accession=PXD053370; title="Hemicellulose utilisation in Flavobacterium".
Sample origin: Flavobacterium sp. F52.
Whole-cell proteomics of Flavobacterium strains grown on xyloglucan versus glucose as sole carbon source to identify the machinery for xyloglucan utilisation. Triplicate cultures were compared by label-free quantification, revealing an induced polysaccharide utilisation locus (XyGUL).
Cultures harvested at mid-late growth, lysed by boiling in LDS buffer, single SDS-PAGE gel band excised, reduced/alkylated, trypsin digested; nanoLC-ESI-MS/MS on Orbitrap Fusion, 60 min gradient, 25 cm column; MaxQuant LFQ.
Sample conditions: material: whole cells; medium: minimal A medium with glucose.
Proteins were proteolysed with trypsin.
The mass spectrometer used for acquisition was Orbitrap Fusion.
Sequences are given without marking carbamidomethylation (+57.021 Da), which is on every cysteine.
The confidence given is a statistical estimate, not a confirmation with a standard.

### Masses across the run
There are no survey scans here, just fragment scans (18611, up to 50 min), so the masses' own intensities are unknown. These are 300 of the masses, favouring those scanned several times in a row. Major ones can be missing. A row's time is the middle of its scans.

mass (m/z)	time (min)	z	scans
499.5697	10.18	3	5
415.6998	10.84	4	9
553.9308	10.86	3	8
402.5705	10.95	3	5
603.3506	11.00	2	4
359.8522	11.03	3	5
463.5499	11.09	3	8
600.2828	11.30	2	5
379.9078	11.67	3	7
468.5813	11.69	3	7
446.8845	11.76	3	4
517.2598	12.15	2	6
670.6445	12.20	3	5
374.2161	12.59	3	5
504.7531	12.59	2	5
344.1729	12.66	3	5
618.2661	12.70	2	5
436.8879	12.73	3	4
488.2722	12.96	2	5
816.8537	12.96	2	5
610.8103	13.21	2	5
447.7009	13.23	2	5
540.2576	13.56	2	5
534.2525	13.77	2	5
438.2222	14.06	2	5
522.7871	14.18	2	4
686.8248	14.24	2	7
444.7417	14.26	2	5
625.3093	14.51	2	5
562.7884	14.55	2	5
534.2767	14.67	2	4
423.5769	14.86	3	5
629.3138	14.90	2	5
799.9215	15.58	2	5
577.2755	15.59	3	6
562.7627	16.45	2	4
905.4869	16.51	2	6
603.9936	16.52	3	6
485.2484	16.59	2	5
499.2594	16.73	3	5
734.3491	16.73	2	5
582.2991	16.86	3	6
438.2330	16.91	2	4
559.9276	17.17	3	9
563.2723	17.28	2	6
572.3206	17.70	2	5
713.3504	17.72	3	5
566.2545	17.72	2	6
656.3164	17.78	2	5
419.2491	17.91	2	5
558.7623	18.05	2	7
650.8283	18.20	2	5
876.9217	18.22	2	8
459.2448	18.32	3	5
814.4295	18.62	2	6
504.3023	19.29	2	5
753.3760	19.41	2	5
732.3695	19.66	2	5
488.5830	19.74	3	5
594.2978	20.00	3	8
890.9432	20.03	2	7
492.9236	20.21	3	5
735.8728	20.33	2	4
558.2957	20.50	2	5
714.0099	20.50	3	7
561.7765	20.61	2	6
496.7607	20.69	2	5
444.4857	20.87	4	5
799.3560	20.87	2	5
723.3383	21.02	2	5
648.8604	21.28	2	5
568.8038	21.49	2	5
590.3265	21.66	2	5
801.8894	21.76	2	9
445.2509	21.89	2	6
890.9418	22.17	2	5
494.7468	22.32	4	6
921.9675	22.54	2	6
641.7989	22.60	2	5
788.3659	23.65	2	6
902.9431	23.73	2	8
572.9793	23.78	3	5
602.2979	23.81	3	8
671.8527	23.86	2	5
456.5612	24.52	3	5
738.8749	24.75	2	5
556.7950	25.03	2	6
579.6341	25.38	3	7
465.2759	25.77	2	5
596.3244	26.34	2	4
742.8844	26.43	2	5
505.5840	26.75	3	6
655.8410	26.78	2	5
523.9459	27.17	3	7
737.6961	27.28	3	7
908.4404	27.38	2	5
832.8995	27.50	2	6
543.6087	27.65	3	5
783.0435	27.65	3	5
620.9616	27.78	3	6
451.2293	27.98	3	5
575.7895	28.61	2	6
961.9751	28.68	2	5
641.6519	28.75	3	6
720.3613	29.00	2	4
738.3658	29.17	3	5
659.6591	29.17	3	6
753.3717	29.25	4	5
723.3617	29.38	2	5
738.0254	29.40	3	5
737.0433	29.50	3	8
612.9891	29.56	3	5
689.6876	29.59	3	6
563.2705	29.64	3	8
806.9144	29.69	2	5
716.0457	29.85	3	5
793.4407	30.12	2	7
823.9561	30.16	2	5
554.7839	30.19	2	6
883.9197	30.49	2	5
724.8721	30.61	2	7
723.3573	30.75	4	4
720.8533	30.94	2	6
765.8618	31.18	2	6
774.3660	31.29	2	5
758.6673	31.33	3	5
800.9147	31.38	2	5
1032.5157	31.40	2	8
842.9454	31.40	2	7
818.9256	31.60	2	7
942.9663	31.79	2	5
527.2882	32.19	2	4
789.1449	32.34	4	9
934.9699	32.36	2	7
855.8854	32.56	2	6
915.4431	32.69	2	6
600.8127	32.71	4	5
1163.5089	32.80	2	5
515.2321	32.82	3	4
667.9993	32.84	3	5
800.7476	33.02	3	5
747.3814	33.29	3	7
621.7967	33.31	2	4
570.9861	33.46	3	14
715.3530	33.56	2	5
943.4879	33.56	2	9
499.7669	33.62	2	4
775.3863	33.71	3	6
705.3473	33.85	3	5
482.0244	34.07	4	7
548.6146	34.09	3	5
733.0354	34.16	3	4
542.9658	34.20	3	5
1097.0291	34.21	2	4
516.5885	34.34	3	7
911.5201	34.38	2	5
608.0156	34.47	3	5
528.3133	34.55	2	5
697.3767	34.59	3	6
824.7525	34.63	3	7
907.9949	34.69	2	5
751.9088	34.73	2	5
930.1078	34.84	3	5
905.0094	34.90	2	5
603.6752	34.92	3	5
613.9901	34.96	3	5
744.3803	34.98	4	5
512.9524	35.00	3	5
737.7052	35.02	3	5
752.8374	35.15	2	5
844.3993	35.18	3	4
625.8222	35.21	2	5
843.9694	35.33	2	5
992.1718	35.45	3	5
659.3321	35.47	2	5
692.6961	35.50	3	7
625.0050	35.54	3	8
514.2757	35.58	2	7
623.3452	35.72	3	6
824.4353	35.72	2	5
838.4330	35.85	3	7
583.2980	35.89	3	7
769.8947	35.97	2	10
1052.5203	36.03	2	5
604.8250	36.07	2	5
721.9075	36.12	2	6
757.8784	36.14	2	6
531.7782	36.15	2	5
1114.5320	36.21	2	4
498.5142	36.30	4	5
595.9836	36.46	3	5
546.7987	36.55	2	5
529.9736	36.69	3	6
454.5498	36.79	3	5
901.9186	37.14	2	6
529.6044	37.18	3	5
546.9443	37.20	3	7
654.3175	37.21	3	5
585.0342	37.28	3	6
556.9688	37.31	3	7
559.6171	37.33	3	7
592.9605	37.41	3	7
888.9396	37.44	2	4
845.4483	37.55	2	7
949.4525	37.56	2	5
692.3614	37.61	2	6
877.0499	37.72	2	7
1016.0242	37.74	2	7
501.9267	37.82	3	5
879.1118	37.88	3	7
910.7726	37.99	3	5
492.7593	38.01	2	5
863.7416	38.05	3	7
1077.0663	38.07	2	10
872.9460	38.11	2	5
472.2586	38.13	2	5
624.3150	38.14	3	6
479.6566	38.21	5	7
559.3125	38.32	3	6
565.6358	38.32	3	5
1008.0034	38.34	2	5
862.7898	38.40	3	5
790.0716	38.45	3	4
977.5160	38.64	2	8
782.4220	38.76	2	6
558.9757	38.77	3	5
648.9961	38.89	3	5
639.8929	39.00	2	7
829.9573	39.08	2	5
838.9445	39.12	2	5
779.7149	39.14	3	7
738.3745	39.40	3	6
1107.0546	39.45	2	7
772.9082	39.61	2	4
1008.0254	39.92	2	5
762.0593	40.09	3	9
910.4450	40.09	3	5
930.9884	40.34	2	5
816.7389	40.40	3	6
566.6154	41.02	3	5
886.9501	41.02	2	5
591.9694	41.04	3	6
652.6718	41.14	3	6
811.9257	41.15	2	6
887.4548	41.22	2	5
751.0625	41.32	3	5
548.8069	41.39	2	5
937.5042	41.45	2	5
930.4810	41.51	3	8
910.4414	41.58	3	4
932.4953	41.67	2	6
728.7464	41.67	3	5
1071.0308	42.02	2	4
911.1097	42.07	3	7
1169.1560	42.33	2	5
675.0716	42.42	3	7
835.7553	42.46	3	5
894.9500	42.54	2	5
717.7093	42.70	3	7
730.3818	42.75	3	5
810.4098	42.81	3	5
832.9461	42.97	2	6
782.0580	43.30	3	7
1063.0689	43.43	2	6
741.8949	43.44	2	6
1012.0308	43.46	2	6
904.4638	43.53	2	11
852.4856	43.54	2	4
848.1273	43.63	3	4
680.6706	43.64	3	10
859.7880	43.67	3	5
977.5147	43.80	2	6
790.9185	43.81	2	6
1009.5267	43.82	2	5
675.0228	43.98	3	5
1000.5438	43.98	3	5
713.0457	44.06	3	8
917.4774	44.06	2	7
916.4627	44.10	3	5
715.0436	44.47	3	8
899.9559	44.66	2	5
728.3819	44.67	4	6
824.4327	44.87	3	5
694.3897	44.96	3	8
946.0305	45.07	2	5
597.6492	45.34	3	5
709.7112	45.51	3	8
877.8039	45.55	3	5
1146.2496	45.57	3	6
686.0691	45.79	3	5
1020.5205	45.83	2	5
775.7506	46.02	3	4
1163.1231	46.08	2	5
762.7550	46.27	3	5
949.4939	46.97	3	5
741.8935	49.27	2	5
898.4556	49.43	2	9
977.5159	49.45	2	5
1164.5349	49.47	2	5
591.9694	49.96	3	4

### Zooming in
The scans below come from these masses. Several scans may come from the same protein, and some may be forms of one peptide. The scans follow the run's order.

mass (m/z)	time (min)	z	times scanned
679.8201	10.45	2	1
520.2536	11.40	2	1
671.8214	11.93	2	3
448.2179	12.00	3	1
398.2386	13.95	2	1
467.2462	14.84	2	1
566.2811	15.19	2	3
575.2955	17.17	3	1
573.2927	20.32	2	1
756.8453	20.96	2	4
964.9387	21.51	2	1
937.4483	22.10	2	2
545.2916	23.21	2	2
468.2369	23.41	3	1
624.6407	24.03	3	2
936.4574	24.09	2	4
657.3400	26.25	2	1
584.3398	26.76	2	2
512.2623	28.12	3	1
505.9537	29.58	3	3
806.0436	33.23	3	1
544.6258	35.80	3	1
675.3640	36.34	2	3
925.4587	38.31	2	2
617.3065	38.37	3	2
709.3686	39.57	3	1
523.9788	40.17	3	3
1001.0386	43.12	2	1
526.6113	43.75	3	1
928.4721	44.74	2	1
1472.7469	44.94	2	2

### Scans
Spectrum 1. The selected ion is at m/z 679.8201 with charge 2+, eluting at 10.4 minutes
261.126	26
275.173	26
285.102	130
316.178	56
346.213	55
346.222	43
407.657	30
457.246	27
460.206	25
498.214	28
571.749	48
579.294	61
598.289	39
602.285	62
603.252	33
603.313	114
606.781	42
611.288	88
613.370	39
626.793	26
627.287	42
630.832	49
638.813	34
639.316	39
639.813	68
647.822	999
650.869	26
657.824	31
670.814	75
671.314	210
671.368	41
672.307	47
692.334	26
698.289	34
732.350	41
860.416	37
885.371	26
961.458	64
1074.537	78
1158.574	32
Peak assignments: [(275.173, "y3+"), (346.213, "y4+"), (603.313, "y6+"), (732.350, "y7+"), (860.416, "y8+"), (961.458, "y9+"), (1074.537, "y10+"), (611.288, "y11++"), (285.102, "b2+"), (627.287, "b5+"), (885.371, "b7+"), (606.781, "b11++"), (457.246, "y5-NH3+"), (579.294, "y11-CH4SO++"), (602.285, "y11-H2O++"), (692.334, "b6-CH4SO+"), (498.214, "b8-H2O++"), (647.822, "p-CH4SO++"), (670.814, "p-H2O++"), (671.314, "p-NH3++")]
Best candidate: HM[Oxidation]LTQEEQAGAK 0.99
From: Peptidase, membrane zinc metallopeptidase (NU08_1568, A0A444W041, Flavobacterium anhuiense)

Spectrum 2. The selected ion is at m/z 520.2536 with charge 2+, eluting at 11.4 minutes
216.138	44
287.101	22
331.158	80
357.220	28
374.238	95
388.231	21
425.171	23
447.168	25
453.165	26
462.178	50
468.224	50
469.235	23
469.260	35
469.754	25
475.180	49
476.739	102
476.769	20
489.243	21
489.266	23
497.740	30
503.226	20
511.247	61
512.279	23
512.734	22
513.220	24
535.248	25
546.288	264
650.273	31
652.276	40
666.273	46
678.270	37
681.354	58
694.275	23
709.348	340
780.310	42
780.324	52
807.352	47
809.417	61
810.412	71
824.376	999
Peak assignments: [(374.238, "y3+"), (489.266, "y4+"), (546.288, "y5+"), (709.348, "y6+"), (824.376, "y7+"), (476.739, "y8++"), (331.158, "b3+"), (666.273, "b6+"), (780.310, "b7+"), (807.352, "y7-NH3+"), (468.224, "y8-NH3++"), (511.247, "p-H2O++")]
Best candidate: SKDYGDNIK 0.90 or SKDYGDNLK 0.05
From: Gas vesicle protein (NU08_2540, A0A444VYC1, Flavobacterium anhuiense)

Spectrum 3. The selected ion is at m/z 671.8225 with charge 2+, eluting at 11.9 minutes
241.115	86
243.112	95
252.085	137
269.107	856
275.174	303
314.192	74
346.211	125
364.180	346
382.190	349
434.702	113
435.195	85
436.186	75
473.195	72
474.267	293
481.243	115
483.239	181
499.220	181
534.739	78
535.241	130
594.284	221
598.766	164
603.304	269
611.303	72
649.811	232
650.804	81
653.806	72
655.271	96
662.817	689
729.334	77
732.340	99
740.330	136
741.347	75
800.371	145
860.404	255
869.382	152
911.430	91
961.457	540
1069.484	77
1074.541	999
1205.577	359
Against scan 1, this peptide measures about 16.00 Da lighter. Shared peaks include scan 1's y3+, y4+, y6+, y7+, y8+, y9+ and y10+. Shifted by that mass: that scan's b2+ to 269.107, b5+ to 611.303, b7+ to 869.382.
Peak assignments: [(275.174, "y3+"), (346.211, "y4+"), (474.267, "y5+"), (603.304, "y6+"), (732.340, "y7+"), (860.404, "y8+"), (961.457, "y9+"), (1074.541, "y10+"), (1205.577, "y11+"), (269.107, "b2+"), (382.190, "b3+"), (483.239, "b4+"), (611.303, "b5+"), (740.330, "b6+"), (869.382, "b7+"), (435.195, "b7++"), (499.220, "b8++"), (534.739, "b9++"), (598.766, "b11++"), (594.284, "y11-H2O++"), (364.180, "b3-H2O+"), (241.115, "a2+"), (662.817, "p-H2O++")]
Best candidate: HMLTQEEQAGAK 0.99
From: Peptidase, membrane zinc metallopeptidase (NU08_1568, A0A444W041, Flavobacterium anhuiense)

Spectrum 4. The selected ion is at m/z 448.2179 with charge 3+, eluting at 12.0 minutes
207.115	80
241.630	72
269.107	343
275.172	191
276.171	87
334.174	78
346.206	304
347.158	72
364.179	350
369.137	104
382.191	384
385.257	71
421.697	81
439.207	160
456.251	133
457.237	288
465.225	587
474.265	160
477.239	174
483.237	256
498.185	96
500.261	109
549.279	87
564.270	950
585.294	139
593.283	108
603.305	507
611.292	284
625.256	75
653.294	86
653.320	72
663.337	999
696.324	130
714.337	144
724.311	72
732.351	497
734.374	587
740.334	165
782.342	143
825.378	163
Same neutral mass as scan 3, in a different charge state and at about the same time. The peaks in common include scan 3's b4+, b5+, b6+, y3+, y4+, y5+, y6+ and y7+.
Peak assignments: [(275.172, "y3+"), (346.206, "y4+"), (474.265, "y5+"), (603.305, "y6+"), (732.351, "y7+"), (269.107, "b2+"), (382.191, "b3+"), (483.237, "b4+"), (611.292, "b5+"), (740.334, "b6+"), (457.237, "y5-NH3+"), (585.294, "y6-H2O+"), (714.337, "y7-H2O+"), (421.697, "y8-H2O++"), (364.179, "b3-H2O+"), (465.225, "b4-H2O+"), (593.283, "b5-H2O+")]
Best candidate: HMLTQEEQAGAK 0.99
From: Peptidase, membrane zinc metallopeptidase (NU08_1568, A0A444W041, Flavobacterium anhuiense)

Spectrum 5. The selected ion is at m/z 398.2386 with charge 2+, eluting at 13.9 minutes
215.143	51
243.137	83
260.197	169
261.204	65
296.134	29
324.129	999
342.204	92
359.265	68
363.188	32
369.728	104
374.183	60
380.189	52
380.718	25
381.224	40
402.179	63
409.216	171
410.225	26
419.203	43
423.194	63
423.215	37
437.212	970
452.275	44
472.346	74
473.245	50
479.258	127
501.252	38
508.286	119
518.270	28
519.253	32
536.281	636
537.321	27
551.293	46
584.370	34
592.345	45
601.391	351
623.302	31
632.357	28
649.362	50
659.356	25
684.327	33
Peak assignments: [(260.197, "y2+"), (359.265, "y3+"), (472.346, "y4+"), (601.391, "y5+"), (369.728, "y6++"), (324.129, "b3+"), (437.212, "b4+"), (536.281, "b5+"), (649.362, "b6+"), (584.370, "y5-NH3+"), (419.203, "b4-H2O+"), (518.270, "b5-H2O+"), (296.134, "a3+"), (409.216, "a4+"), (508.286, "a5+"), (342.204, "internal-EIV"), (380.189, "internal-HEI"), (479.258, "internal-HEIV")]
Best candidate: GHEIVLK 0.99
From: 4-hydroxy-tetrahydrodipicolinate reductase (dapB, A0A444VSY2, Flavobacterium anhuiense)

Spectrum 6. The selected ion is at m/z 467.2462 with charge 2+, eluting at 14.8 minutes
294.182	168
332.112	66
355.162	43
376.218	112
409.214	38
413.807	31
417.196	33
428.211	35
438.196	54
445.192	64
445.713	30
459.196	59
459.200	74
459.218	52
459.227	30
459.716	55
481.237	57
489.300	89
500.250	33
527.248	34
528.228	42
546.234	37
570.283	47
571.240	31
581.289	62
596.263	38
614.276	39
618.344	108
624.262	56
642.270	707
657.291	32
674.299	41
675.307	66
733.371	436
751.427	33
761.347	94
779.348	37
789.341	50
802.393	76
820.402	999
Peak assignments: [(376.218, "y3+"), (489.300, "y4+"), (618.344, "y5+"), (733.371, "y6+"), (820.402, "y7+"), (445.192, "b4+"), (802.393, "y7-H2O+"), (417.196, "a4+")]
Best candidate: ISDELTQK 0.99

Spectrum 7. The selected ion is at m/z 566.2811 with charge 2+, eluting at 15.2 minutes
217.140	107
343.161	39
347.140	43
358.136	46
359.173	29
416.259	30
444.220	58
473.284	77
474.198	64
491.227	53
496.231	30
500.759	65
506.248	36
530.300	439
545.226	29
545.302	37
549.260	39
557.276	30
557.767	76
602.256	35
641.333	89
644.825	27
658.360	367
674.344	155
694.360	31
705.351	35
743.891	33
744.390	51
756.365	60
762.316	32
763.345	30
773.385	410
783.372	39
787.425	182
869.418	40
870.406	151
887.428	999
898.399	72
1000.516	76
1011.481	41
Peak assignments: [(416.259, "y3+"), (473.284, "y4+"), (530.300, "y5+"), (658.360, "y6+"), (773.385, "y7+"), (887.428, "y8+"), (444.220, "y8++"), (1000.516, "y9+"), (500.759, "y9++"), (359.173, "b3+"), (474.198, "b4+"), (602.256, "b5+"), (641.333, "y6-NH3+"), (756.365, "y7-NH3+"), (869.418, "y8-H2O+"), (870.406, "y8-NH3+"), (557.276, "p-H2O++"), (557.767, "p-NH3++"), (343.161, "internal-IND"), (358.136, "internal-NDQ")]
Best candidate: MINDQGGQIR 0.99
From: starch synthase (glgA_2, A0A1G5CD06, Flavobacterium anhuiense)

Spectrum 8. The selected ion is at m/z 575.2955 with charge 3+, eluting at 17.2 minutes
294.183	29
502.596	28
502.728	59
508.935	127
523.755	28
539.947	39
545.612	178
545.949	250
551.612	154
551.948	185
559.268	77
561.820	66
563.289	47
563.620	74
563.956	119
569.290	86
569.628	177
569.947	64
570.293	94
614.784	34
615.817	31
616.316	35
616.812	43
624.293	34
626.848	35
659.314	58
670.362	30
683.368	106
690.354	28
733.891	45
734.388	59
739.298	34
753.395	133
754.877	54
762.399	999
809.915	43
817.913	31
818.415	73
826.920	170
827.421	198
Peak assignments: [(294.183, "y2+"), (561.820, "y9++"), (683.368, "y11++"), (733.891, "y12++"), (762.399, "y13++"), (826.920, "y14++"), (551.612, "y14+++"), (739.298, "b7+"), (502.728, "b9++"), (559.268, "b10++"), (659.314, "b12++"), (753.395, "y13-H2O++"), (817.913, "y14-H2O++"), (818.415, "y14-NH3++"), (614.784, "b11-H2O++"), (569.290, "p-H2O+++"), (569.628, "p-NH3+++"), (551.948, "y14+++ iso1"), (734.388, "y12++ iso1"), (827.421, "y14++ iso1")]
Best candidate: AEGTNEHHKIEAIFK 0.75 or another sequence or form 0.25

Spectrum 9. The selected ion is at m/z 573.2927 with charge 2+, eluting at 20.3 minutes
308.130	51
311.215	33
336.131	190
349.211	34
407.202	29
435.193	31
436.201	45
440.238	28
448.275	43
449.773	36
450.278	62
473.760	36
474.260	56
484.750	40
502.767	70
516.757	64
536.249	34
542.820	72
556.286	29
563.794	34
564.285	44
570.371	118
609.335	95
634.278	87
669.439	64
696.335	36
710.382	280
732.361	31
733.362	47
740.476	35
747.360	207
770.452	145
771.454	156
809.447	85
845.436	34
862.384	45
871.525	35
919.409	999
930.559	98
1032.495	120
Peak assignments: [(634.278, "y5+"), (747.360, "y6+"), (862.384, "y7+"), (919.409, "y8+"), (1032.495, "y9+"), (564.285, "p-H2O++")]
Best candidate: IIGDLSNEER 0.99

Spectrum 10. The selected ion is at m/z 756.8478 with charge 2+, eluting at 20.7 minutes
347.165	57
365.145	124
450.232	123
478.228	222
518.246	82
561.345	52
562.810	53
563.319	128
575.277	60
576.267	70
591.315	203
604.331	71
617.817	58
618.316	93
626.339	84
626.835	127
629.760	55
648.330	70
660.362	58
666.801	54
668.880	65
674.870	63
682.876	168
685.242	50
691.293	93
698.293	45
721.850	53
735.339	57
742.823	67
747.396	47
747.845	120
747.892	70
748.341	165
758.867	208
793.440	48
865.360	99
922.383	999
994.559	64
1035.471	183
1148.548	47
Peak assignments: [(347.165, "y3+"), (576.267, "y6+"), (691.293, "y7+"), (865.360, "y9+"), (922.383, "y10+"), (1035.471, "y11+"), (518.246, "y11++"), (1148.548, "y12+"), (365.145, "b3+"), (478.228, "b4+"), (591.315, "b5+"), (648.330, "b6+"), (666.801, "y14-NH3++"), (450.232, "a4+"), (563.319, "a5+"), (747.845, "p-H2O++"), (748.341, "p-NH3++")]
Best candidate: YSNLIGSSDGATGDR 0.99
From: Pectate lyase (SAMN02927916_1365, A0ABY0LHB7, Flavobacterium anhuiense)

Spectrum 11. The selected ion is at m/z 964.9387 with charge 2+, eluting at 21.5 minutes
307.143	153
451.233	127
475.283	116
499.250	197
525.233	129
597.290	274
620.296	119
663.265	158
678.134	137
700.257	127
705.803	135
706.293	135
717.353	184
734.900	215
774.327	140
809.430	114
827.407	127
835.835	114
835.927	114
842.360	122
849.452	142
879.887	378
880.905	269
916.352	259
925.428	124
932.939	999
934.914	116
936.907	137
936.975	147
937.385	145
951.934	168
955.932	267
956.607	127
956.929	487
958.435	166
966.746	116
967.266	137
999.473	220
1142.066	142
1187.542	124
Peak assignments: [(307.143, "y2+"), (1187.542, "y9+"), (879.887, "y14++"), (499.250, "b5+"), (999.473, "b9+"), (932.939, "p-CH4SO++"), (955.932, "p-H2O++")]
Best candidate: AVNVDNEKEM[Oxidation]YEAICK 0.90
From: Citrate synthase (NU08_3090, A0A444VWD6, Flavobacterium anhuiense)

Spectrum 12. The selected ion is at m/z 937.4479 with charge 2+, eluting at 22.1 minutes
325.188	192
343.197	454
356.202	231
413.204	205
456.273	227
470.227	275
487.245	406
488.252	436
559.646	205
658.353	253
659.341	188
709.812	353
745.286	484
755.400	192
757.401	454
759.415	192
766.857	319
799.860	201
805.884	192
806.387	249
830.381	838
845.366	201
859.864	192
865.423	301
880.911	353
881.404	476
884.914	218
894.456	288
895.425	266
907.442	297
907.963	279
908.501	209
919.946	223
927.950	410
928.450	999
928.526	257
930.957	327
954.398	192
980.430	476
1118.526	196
Peak assignments: [(487.245, "y4+"), (980.430, "y9+"), (709.812, "y13++"), (830.381, "y15++"), (880.911, "y16++"), (343.197, "b3+"), (456.273, "b4+"), (658.353, "b6+"), (757.401, "b7+"), (894.456, "b8+"), (470.227, "y4-NH3+"), (325.188, "b3-H2O+"), (928.450, "p-H2O++")]
Best candidate: ITQISDVHSGSFDNPEK 0.99
From: Metallophosphoesterase (BB050_00993, A0AAC9GHC0, Flavobacterium anhuiense)

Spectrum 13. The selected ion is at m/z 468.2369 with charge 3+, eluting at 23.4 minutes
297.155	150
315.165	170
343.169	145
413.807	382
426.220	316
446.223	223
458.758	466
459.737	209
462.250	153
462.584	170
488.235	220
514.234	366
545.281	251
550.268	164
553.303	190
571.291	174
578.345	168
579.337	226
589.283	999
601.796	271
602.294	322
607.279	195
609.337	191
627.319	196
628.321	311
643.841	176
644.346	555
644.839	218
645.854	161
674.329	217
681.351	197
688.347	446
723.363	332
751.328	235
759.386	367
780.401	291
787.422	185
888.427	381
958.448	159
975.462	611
Peak assignments: [(426.220, "y3+"), (589.283, "y4+"), (688.347, "y5+"), (759.386, "y6+"), (888.427, "y7+"), (975.462, "y8+"), (488.235, "y8++"), (601.796, "y10++"), (315.165, "b3+"), (297.155, "b3-H2O+"), (602.294, "y10++ iso1")]
Best candidate: TVNLSEAVYNHR 0.99
From: Peptidase, membrane zinc metallopeptidase (NU08_1568, A0A444W041, Flavobacterium anhuiense)

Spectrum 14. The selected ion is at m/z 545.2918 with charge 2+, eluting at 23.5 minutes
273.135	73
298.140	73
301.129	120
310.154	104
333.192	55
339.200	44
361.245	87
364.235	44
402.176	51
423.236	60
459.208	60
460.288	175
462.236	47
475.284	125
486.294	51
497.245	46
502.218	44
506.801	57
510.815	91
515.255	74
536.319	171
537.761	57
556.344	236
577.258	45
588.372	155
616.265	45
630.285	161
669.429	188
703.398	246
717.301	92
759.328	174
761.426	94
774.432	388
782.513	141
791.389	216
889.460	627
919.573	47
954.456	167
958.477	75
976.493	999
Peak assignments: [(361.245, "y3+"), (475.284, "y4+"), (588.372, "y5+"), (703.398, "y6+"), (774.432, "y7+"), (889.460, "y8+"), (976.493, "y9+"), (502.218, "b5+"), (958.477, "y9-H2O+"), (298.140, "b3-H2O+")]
Best candidate: ISDADLNTLK 0.99
From: NAD(P)H nitroreductase YfkO (yfkO, A0AAC9GIN0, Flavobacterium anhuiense)

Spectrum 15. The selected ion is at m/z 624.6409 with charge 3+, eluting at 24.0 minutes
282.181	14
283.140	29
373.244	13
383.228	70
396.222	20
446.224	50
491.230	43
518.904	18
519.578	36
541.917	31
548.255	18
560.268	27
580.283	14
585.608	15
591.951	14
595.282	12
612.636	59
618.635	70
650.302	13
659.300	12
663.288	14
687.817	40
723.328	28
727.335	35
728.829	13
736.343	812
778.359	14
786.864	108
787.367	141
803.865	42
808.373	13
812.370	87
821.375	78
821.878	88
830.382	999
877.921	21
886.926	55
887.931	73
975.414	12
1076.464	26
Peak assignments: [(446.224, "y4+"), (560.268, "y5+"), (723.328, "y6+"), (975.414, "y8+"), (1076.464, "y9+"), (595.282, "y10++"), (659.300, "y11++"), (687.817, "y12++"), (736.343, "y13++"), (786.864, "y14++"), (830.382, "y15++"), (886.926, "y16++"), (650.302, "y11-H2O++"), (727.335, "y13-H2O++"), (778.359, "y14-NH3++"), (821.375, "y15-H2O++"), (821.878, "y15-NH3++"), (877.921, "y16-H2O++"), (282.181, "b3-H2O+"), (383.228, "b4-H2O+"), (618.635, "p-H2O+++"), (283.140, "internal-PGQ"), (396.222, "internal-PGQL"), (787.367, "y14++ iso1")]
Best candidate: VISTPGQLTDHYNPSDK 0.99
From: Peptidase, membrane zinc metallopeptidase (NU08_1568, A0A444W041, Flavobacterium anhuiense)

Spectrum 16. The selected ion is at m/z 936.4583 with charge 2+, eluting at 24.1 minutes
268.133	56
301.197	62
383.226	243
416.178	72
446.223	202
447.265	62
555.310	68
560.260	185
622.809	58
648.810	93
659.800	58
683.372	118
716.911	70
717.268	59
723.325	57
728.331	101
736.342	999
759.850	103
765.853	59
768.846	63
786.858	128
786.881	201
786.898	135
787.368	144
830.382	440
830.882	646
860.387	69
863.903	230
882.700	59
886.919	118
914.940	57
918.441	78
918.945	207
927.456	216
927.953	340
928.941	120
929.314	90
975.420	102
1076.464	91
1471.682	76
The same neutral mass as scan 15, at another charge and at about the same time. Recurring here: scan 15's y5+, y6+, y8+, y9+, y13++, y14++, y15++ and y16++.
Peak assignments: [(446.223, "y4+"), (560.260, "y5+"), (723.325, "y6+"), (860.387, "y7+"), (975.420, "y8+"), (1076.464, "y9+"), (1471.682, "y13+"), (736.342, "y13++"), (786.858, "y14++"), (830.382, "y15++"), (886.919, "y16++"), (555.310, "b6+"), (683.372, "b7+"), (383.226, "b4-H2O+"), (927.456, "p-H2O++"), (927.953, "p-NH3++"), (830.882, "y15++ iso1")]
Best candidate: VISTPGQLTDHYNPSDK 0.99
From: Peptidase, membrane zinc metallopeptidase (NU08_1568, A0A444W041, Flavobacterium anhuiense)

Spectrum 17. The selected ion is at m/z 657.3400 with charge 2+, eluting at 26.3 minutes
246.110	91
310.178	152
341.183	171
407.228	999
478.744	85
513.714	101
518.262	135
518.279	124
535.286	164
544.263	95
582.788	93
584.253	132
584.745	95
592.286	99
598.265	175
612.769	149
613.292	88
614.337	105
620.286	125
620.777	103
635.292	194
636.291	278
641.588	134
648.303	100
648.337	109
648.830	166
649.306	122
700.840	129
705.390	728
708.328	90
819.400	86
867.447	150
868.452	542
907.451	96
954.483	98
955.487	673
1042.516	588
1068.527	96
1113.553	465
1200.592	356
Peak assignments: [(310.178, "y2+"), (407.228, "y3+"), (535.286, "y4+"), (705.390, "y6+"), (868.452, "y7+"), (955.487, "y8+"), (1042.516, "y9+"), (1113.553, "y10+"), (1200.592, "y11+"), (907.451, "b9+"), (518.262, "y4-NH3+"), (592.286, "y11-NH3++"), (341.183, "b4-H2O+"), (648.303, "b7-H2O+"), (648.337, "p-H2O++"), (648.830, "p-NH3++")]
Best candidate: LSASSYGLQPYK 0.99
From: NAD(P)H nitroreductase YfkO (yfkO, A0AAC9GIN0, Flavobacterium anhuiense)

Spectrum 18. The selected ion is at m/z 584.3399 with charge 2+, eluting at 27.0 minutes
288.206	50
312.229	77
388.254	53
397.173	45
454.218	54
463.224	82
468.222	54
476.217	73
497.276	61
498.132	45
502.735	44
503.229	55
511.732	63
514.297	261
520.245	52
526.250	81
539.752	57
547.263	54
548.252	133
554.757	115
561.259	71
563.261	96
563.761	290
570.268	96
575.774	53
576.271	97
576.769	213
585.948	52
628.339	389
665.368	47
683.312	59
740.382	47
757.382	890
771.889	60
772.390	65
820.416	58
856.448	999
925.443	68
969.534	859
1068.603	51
Peak assignments: [(288.206, "y2+"), (514.297, "y4+"), (628.339, "y5+"), (757.382, "y6+"), (856.448, "y7+"), (969.534, "y8+"), (1068.603, "y9+"), (312.229, "b3+"), (497.276, "y4-NH3+")]
Best candidate: VVIVENPELR 0.99
From: NAD(P)H nitroreductase YfkO (yfkO, A0AAC9GIN0, Flavobacterium anhuiense)

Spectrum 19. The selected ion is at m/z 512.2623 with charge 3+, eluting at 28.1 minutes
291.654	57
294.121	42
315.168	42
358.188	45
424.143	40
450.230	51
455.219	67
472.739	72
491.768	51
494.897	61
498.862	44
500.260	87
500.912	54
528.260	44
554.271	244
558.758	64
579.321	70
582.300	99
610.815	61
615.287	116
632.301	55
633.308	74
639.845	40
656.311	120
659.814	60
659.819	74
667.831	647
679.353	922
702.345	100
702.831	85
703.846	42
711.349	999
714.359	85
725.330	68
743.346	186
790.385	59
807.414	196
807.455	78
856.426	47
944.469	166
Peak assignments: [(582.300, "y4+"), (291.654, "y4++"), (679.353, "y5+"), (807.414, "y6+"), (944.469, "y7+"), (472.739, "y7++"), (554.271, "y8++"), (610.815, "y9++"), (667.831, "y11++"), (711.349, "y12++"), (315.168, "b4+"), (856.426, "b8+"), (790.385, "y6-NH3+"), (702.345, "y12-H2O++"), (702.831, "y12-NH3++")]
Best candidate: ISGGLYHQPPFYR 0.99
From: Outer membrane receptor proteins, mostly Fe transport (SAMN02927916_3830, A0ABY0M0S7, Flavobacterium anhuiense)

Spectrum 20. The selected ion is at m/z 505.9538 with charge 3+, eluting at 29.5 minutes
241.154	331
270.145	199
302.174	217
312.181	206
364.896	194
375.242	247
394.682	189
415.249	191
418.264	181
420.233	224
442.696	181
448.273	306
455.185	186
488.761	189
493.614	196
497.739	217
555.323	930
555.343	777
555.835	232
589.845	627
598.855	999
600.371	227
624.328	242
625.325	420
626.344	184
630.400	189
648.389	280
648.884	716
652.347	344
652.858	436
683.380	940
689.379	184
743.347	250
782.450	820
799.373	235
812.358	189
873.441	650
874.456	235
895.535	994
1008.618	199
Peak assignments: [(418.264, "y4+"), (555.323, "y5+"), (683.380, "y6+"), (782.450, "y7+"), (895.535, "y8+"), (448.273, "y8++"), (1008.618, "y9+"), (555.343, "y10++"), (598.855, "y11++"), (648.389, "y12++"), (589.845, "y11-H2O++")]
Best candidate: GYVSTILVQHGTLK 0.99

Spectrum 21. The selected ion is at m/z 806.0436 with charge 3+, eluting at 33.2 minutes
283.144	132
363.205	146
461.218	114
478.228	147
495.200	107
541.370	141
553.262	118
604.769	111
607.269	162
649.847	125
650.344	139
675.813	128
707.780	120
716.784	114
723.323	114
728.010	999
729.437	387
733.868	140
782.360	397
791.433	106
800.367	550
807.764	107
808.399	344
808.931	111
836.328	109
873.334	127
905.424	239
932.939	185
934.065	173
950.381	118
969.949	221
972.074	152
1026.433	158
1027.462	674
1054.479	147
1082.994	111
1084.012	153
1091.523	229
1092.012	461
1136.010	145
Peak assignments: [(553.262, "y4+"), (461.218, "y7++"), (733.868, "y11++"), (905.424, "y14++"), (969.949, "y15++"), (1027.462, "y16++"), (1091.523, "y17++"), (728.010, "y17+++"), (782.360, "y18+++"), (363.205, "b3+"), (478.228, "b4+"), (607.269, "b5+"), (950.381, "b8+"), (1082.994, "y17-NH3++"), (800.367, "p-NH3+++")]
Best candidate: AYKDENNDVWLFRPDENYK 0.90

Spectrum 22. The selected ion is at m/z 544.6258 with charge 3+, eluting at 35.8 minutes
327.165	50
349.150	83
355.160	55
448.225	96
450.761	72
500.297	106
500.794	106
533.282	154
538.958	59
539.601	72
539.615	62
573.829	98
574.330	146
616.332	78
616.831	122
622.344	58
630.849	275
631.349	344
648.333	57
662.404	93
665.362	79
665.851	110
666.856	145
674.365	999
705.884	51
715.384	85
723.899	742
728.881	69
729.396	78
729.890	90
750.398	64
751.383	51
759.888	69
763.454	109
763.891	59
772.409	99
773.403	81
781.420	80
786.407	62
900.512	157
Peak assignments: [(662.404, "y6+"), (763.454, "y7+"), (900.512, "y8+"), (450.761, "y8++"), (500.297, "y9++"), (573.829, "y10++"), (630.849, "y11++"), (674.365, "y12++"), (723.899, "y13++"), (665.362, "y12-H2O++"), (665.851, "y12-NH3++"), (715.384, "y13-NH3++"), (772.409, "y14-NH3++"), (355.160, "b4-NH3+"), (538.958, "p-NH3+++"), (349.150, "internal-SNF"), (631.349, "y11++ iso1")]
Best candidate: ANVSNFVHTISTTIK 0.99

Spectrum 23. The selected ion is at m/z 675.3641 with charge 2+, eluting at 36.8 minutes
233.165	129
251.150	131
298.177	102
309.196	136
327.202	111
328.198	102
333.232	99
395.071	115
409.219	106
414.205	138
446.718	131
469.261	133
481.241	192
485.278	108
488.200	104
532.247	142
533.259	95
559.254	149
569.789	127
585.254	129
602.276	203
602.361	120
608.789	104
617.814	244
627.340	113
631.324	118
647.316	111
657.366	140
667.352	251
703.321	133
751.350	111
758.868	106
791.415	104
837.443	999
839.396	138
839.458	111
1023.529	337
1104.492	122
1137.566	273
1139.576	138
Peak assignments: [(837.443, "y7+"), (1023.529, "y8+"), (1137.566, "y9+"), (327.202, "b3+"), (328.198, "y3-H2O+"), (657.366, "y6-NH3+"), (309.196, "b3-H2O+")]
Best candidate: VLNWYNTLQAK 0.90

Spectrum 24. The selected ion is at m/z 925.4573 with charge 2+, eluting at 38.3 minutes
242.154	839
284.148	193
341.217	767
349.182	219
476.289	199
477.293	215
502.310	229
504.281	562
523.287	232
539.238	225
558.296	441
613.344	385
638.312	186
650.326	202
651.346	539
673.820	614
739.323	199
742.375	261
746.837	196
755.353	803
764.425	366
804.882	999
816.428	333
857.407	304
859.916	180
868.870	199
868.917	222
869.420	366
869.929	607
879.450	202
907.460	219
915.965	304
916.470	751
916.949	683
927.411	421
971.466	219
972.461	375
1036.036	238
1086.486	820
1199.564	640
Peak assignments: [(613.344, "y4+"), (742.375, "y5+"), (857.407, "y6+"), (971.466, "y7+"), (1086.486, "y8+"), (1199.564, "y9+"), (673.820, "y10++"), (755.353, "y11++"), (804.882, "y12++"), (868.917, "y13++"), (242.154, "b2+"), (341.217, "b3+"), (504.281, "b4+"), (651.346, "b5+"), (764.425, "b6+"), (879.450, "b7+"), (746.837, "y11-NH3++"), (859.916, "y13-H2O++"), (476.289, "a4+"), (916.949, "p-NH3++"), (523.287, "internal-VYFI"), (869.420, "y13++ iso1"), (869.929, "y13++ iso2")]
Best candidate: IQVYFIDNDEYFKR 0.99
From: starch synthase (glgA_2, A0A1G5CD06, Flavobacterium anhuiense)

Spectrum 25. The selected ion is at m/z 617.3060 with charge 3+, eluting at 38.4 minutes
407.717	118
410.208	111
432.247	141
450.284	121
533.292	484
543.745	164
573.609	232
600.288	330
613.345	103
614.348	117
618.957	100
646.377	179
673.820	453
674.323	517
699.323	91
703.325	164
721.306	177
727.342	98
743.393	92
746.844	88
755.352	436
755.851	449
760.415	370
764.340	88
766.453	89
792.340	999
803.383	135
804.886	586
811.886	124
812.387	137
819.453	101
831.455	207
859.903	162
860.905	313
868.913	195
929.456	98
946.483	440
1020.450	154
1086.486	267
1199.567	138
Same neutral mass as scan 24, in a different charge state and at about the same time. The peaks in common include that scan's y4+, y8+, y9+, y10++, y11++, y12++ and y13++.
Peak assignments: [(450.284, "y3+"), (613.345, "y4+"), (1086.486, "y8+"), (543.745, "y8++"), (1199.567, "y9+"), (600.288, "y9++"), (673.820, "y10++"), (755.352, "y11++"), (804.886, "y12++"), (868.913, "y13++"), (746.844, "y11-NH3++"), (859.903, "y13-H2O++"), (410.208, "internal-VYF"), (674.323, "y10++ iso1"), (755.851, "y11++ iso1")]
Best candidate: IQVYFIDNDEYFKR 0.99
From: starch synthase (glgA_2, A0A1G5CD06, Flavobacterium anhuiense)

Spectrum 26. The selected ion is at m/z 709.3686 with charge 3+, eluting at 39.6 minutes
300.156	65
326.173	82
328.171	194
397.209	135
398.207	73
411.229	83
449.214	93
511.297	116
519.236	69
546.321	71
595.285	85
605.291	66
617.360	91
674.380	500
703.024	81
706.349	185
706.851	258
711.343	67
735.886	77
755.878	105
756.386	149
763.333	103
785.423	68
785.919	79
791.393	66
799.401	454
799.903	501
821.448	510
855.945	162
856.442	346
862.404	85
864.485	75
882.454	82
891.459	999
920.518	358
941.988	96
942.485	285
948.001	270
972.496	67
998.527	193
Peak assignments: -
Best candidate: none found

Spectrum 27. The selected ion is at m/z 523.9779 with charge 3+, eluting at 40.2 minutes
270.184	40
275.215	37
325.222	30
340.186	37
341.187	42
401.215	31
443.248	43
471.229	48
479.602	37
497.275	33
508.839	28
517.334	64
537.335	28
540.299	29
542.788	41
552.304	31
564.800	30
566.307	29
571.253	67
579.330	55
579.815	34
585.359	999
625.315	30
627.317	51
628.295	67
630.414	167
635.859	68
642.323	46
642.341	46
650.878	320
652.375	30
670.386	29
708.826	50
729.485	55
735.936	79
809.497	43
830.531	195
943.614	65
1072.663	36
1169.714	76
Peak assignments: [(517.334, "y4+"), (630.414, "y5+"), (729.485, "y6+"), (830.531, "y7+"), (943.614, "y8+"), (1072.663, "y9+"), (1169.714, "y10+"), (585.359, "y10++"), (650.878, "y11++"), (735.936, "y13++"), (270.184, "b3+"), (401.215, "b4+"), (627.317, "b6+"), (340.186, "internal-PEI"), (443.248, "internal-EITV"), (471.229, "internal-IMPE"), (540.299, "internal-PEITV")]
Best candidate: VGIMPEITVIELKK 0.99
From: Metallophosphoesterase (BB050_00993, A0AAC9GHC0, Flavobacterium anhuiense)

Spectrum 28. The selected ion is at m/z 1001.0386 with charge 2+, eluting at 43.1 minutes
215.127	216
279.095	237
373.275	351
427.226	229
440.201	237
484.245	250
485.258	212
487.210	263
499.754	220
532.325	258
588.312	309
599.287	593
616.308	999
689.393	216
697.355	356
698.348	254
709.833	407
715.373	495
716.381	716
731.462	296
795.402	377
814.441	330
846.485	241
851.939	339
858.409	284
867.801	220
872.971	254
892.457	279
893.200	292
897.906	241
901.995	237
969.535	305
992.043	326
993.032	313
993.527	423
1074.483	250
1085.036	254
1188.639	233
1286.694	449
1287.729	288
Peak assignments: [(373.275, "y3+"), (1286.694, "y11+"), (616.308, "b6+"), (715.373, "b7+"), (814.441, "b8+"), (892.457, "y16-NH3++"), (599.287, "b6-NH3+"), (697.355, "b7-H2O+"), (698.348, "b7-NH3+"), (588.312, "a6+"), (992.043, "p-H2O++")]
Best candidate: LSGMNLVVNDLDM[Oxidation]PLIIK 0.60 or another sequence or form 0.40
From: starch synthase (glgA_2, A0A1G5CD06, Flavobacterium anhuiense), if the peptide is right

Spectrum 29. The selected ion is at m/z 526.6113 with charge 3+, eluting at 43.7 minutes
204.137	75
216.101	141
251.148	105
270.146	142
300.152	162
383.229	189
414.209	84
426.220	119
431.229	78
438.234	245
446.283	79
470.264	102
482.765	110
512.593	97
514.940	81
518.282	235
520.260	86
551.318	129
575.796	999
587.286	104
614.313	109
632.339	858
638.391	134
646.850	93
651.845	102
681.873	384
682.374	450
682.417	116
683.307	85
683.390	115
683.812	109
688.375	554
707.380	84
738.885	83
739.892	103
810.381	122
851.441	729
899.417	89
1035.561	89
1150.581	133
Peak assignments: [(204.137, "y2+"), (438.234, "y4+"), (551.318, "y5+"), (688.375, "y6+"), (851.441, "y7+"), (426.220, "y7++"), (482.765, "y8++"), (1035.561, "y9+"), (518.282, "y9++"), (1150.581, "y10+"), (575.796, "y10++"), (632.339, "y11++"), (681.873, "y12++"), (738.885, "y13++"), (216.101, "b2+"), (614.313, "b6+"), (251.148, "internal-HL"), (300.152, "internal-LDA"), (414.209, "internal-IYH"), (682.374, "y12++ iso1")]
Best candidate: TNVLDAIYHLAYGK 0.90
From: DNA replication and repair protein RecF (recF, A0ABY0M4A0, Flavobacterium anhuiense)

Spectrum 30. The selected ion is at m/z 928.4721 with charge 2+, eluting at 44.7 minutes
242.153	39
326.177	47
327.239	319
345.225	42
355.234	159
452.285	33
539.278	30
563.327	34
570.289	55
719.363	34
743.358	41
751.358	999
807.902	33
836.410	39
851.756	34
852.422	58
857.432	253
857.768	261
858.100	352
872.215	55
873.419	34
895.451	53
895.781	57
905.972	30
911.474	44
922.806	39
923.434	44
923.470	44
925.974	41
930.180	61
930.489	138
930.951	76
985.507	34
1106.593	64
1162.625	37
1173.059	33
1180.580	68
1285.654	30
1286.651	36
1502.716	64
Peak assignments: [(345.225, "y3+"), (563.327, "y5+"), (751.358, "y13++"), (807.902, "y14++"), (836.410, "y15++"), (242.153, "b3+"), (355.234, "b4+"), (452.285, "b5+"), (719.363, "y13-CH4SO++"), (327.239, "a4+")]
Best candidate: ALGIPTDM[Oxidation]FTVMFAIGR 0.65 or ALGIPTDMFTVM[Oxidation]FAIGR 0.25
From: Citrate synthase (NU08_3090, A0A444VWD6, Flavobacterium anhuiense)

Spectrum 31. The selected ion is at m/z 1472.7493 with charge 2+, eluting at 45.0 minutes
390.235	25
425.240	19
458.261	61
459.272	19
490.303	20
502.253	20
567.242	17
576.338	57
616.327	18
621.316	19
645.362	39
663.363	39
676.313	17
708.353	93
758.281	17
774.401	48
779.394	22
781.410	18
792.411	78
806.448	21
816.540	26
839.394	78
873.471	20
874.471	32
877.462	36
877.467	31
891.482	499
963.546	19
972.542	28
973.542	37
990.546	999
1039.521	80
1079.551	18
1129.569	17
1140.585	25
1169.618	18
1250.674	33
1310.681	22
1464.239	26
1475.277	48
Peak assignments: [(458.261, "y4+"), (621.316, "y5+"), (708.353, "y6+"), (839.394, "y7+"), (1039.521, "y9+"), (390.235, "b3+"), (576.338, "b5+"), (663.363, "b6+"), (792.411, "b7+"), (891.482, "b8+"), (990.546, "b9+"), (1250.674, "b11+"), (645.362, "b6-H2O+"), (774.401, "b7-H2O+"), (873.471, "b8-H2O+"), (972.542, "b9-H2O+"), (1464.239, "p-NH3++"), (425.240, "internal-EVVP")]
Best candidate: ILYVSSEVVPYLAENEVSLMSYDVPK 0.90
From: starch synthase (glgA_2, A0A1G5CD06, Flavobacterium anhuiense)

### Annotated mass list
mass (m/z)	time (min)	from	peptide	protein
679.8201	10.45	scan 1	HM[Oxidation]LTQEEQAGAK	Peptidase, membrane zinc metallopeptidase (A0A444W041)
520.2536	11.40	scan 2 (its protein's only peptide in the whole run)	SKDYGDNIK	Gas vesicle protein (A0A444VYC1) (rests on one peptide)
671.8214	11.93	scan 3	HMLTQEEQAGAK	Peptidase, membrane zinc metallopeptidase (A0A444W041)
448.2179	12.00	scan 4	HMLTQEEQAGAK	Peptidase, membrane zinc metallopeptidase (A0A444W041)
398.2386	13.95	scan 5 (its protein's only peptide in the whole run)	GHEIVLK	dapB (rests on one peptide)
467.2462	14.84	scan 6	ISDELTQK	-
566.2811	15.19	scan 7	MINDQGGQIR	starch synthase (A0A1G5CD06)
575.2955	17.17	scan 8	AEGTNEHHKIEAIFK (uncertain)	-
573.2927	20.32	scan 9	IIGDLSNEER	-
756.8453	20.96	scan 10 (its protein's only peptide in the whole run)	YSNLIGSSDGATGDR	Pectate lyase (A0ABY0LHB7) (rests on one peptide)
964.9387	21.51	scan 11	AVNVDNEKEM[Oxidation]YEAICK	Citrate synthase (A0A444VWD6)
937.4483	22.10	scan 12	ITQISDVHSGSFDNPEK	Metallophosphoesterase (A0AAC9GHC0)
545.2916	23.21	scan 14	ISDADLNTLK	yfkO
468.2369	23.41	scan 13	TVNLSEAVYNHR	Peptidase, membrane zinc metallopeptidase (A0A444W041)
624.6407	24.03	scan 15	VISTPGQLTDHYNPSDK	Peptidase, membrane zinc metallopeptidase (A0A444W041)
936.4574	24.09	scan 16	VISTPGQLTDHYNPSDK	Peptidase, membrane zinc metallopeptidase (A0A444W041)
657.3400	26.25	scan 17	LSASSYGLQPYK	yfkO
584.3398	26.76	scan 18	VVIVENPELR	yfkO
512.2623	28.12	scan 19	ISGGLYHQPPFYR	Outer membrane receptor proteins, mostly Fe transport (A0ABY0M0S7)
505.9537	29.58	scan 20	GYVSTILVQHGTLK	-
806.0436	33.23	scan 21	AYKDENNDVWLFRPDENYK	-
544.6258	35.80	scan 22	ANVSNFVHTISTTIK	-
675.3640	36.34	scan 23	VLNWYNTLQAK	-
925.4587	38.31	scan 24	IQVYFIDNDEYFKR	starch synthase (A0A1G5CD06)
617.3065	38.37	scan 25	IQVYFIDNDEYFKR	starch synthase (A0A1G5CD06)
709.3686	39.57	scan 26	unknown	-
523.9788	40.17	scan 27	VGIMPEITVIELKK	Metallophosphoesterase (A0AAC9GHC0)
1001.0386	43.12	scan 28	LSGMNLVVNDLDM[Oxidation]PLIIK (uncertain)	starch synthase (A0A1G5CD06), if the peptide is right
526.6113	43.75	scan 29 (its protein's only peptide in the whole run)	TNVLDAIYHLAYGK	recF (rests on one peptide)
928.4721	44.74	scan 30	ALGIPTDM[Oxidation]FTVMFAIGR (site uncertain)	Citrate synthase (A0A444VWD6)
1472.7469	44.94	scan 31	ILYVSSEVVPYLAENEVSLMSYDVPK	starch synthase (A0A1G5CD06)

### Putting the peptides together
- Scans 1, 3, 4, 13, 15 and 16: 3 peptides of Peptidase, membrane zinc metallopeptidase (NU08_1568, A0A444W041, Flavobacterium anhuiense). These scans cover residues 59-87 and 183-194 of its 228 residues.
- Scans 7, 24, 25 and 31: 3 peptides of starch synthase (glgA_2, A0A1G5CD06, Flavobacterium anhuiense). These scans cover residues 6-41 and 89-102 of its 268 residues. Scan 28 may belong here too.
- Scans 11 and 30: 2 peptides of Citrate synthase (NU08_3090, A0A444VWD6, Flavobacterium anhuiense). These scans cover residues 148-163 and 372-388 of its 425 residues.
- Scans 12 and 27: 2 peptides of Metallophosphoesterase (BB050_00993, A0AAC9GHC0, Flavobacterium anhuiense). These scans cover residues 165-181 and 393-406 of its 411 residues.
- Scans 14, 17 and 18: 3 peptides of NAD(P)H nitroreductase YfkO (yfkO, A0AAC9GIN0, Flavobacterium anhuiense). These scans cover residues 23-32 and 37-58 of its 210 residues.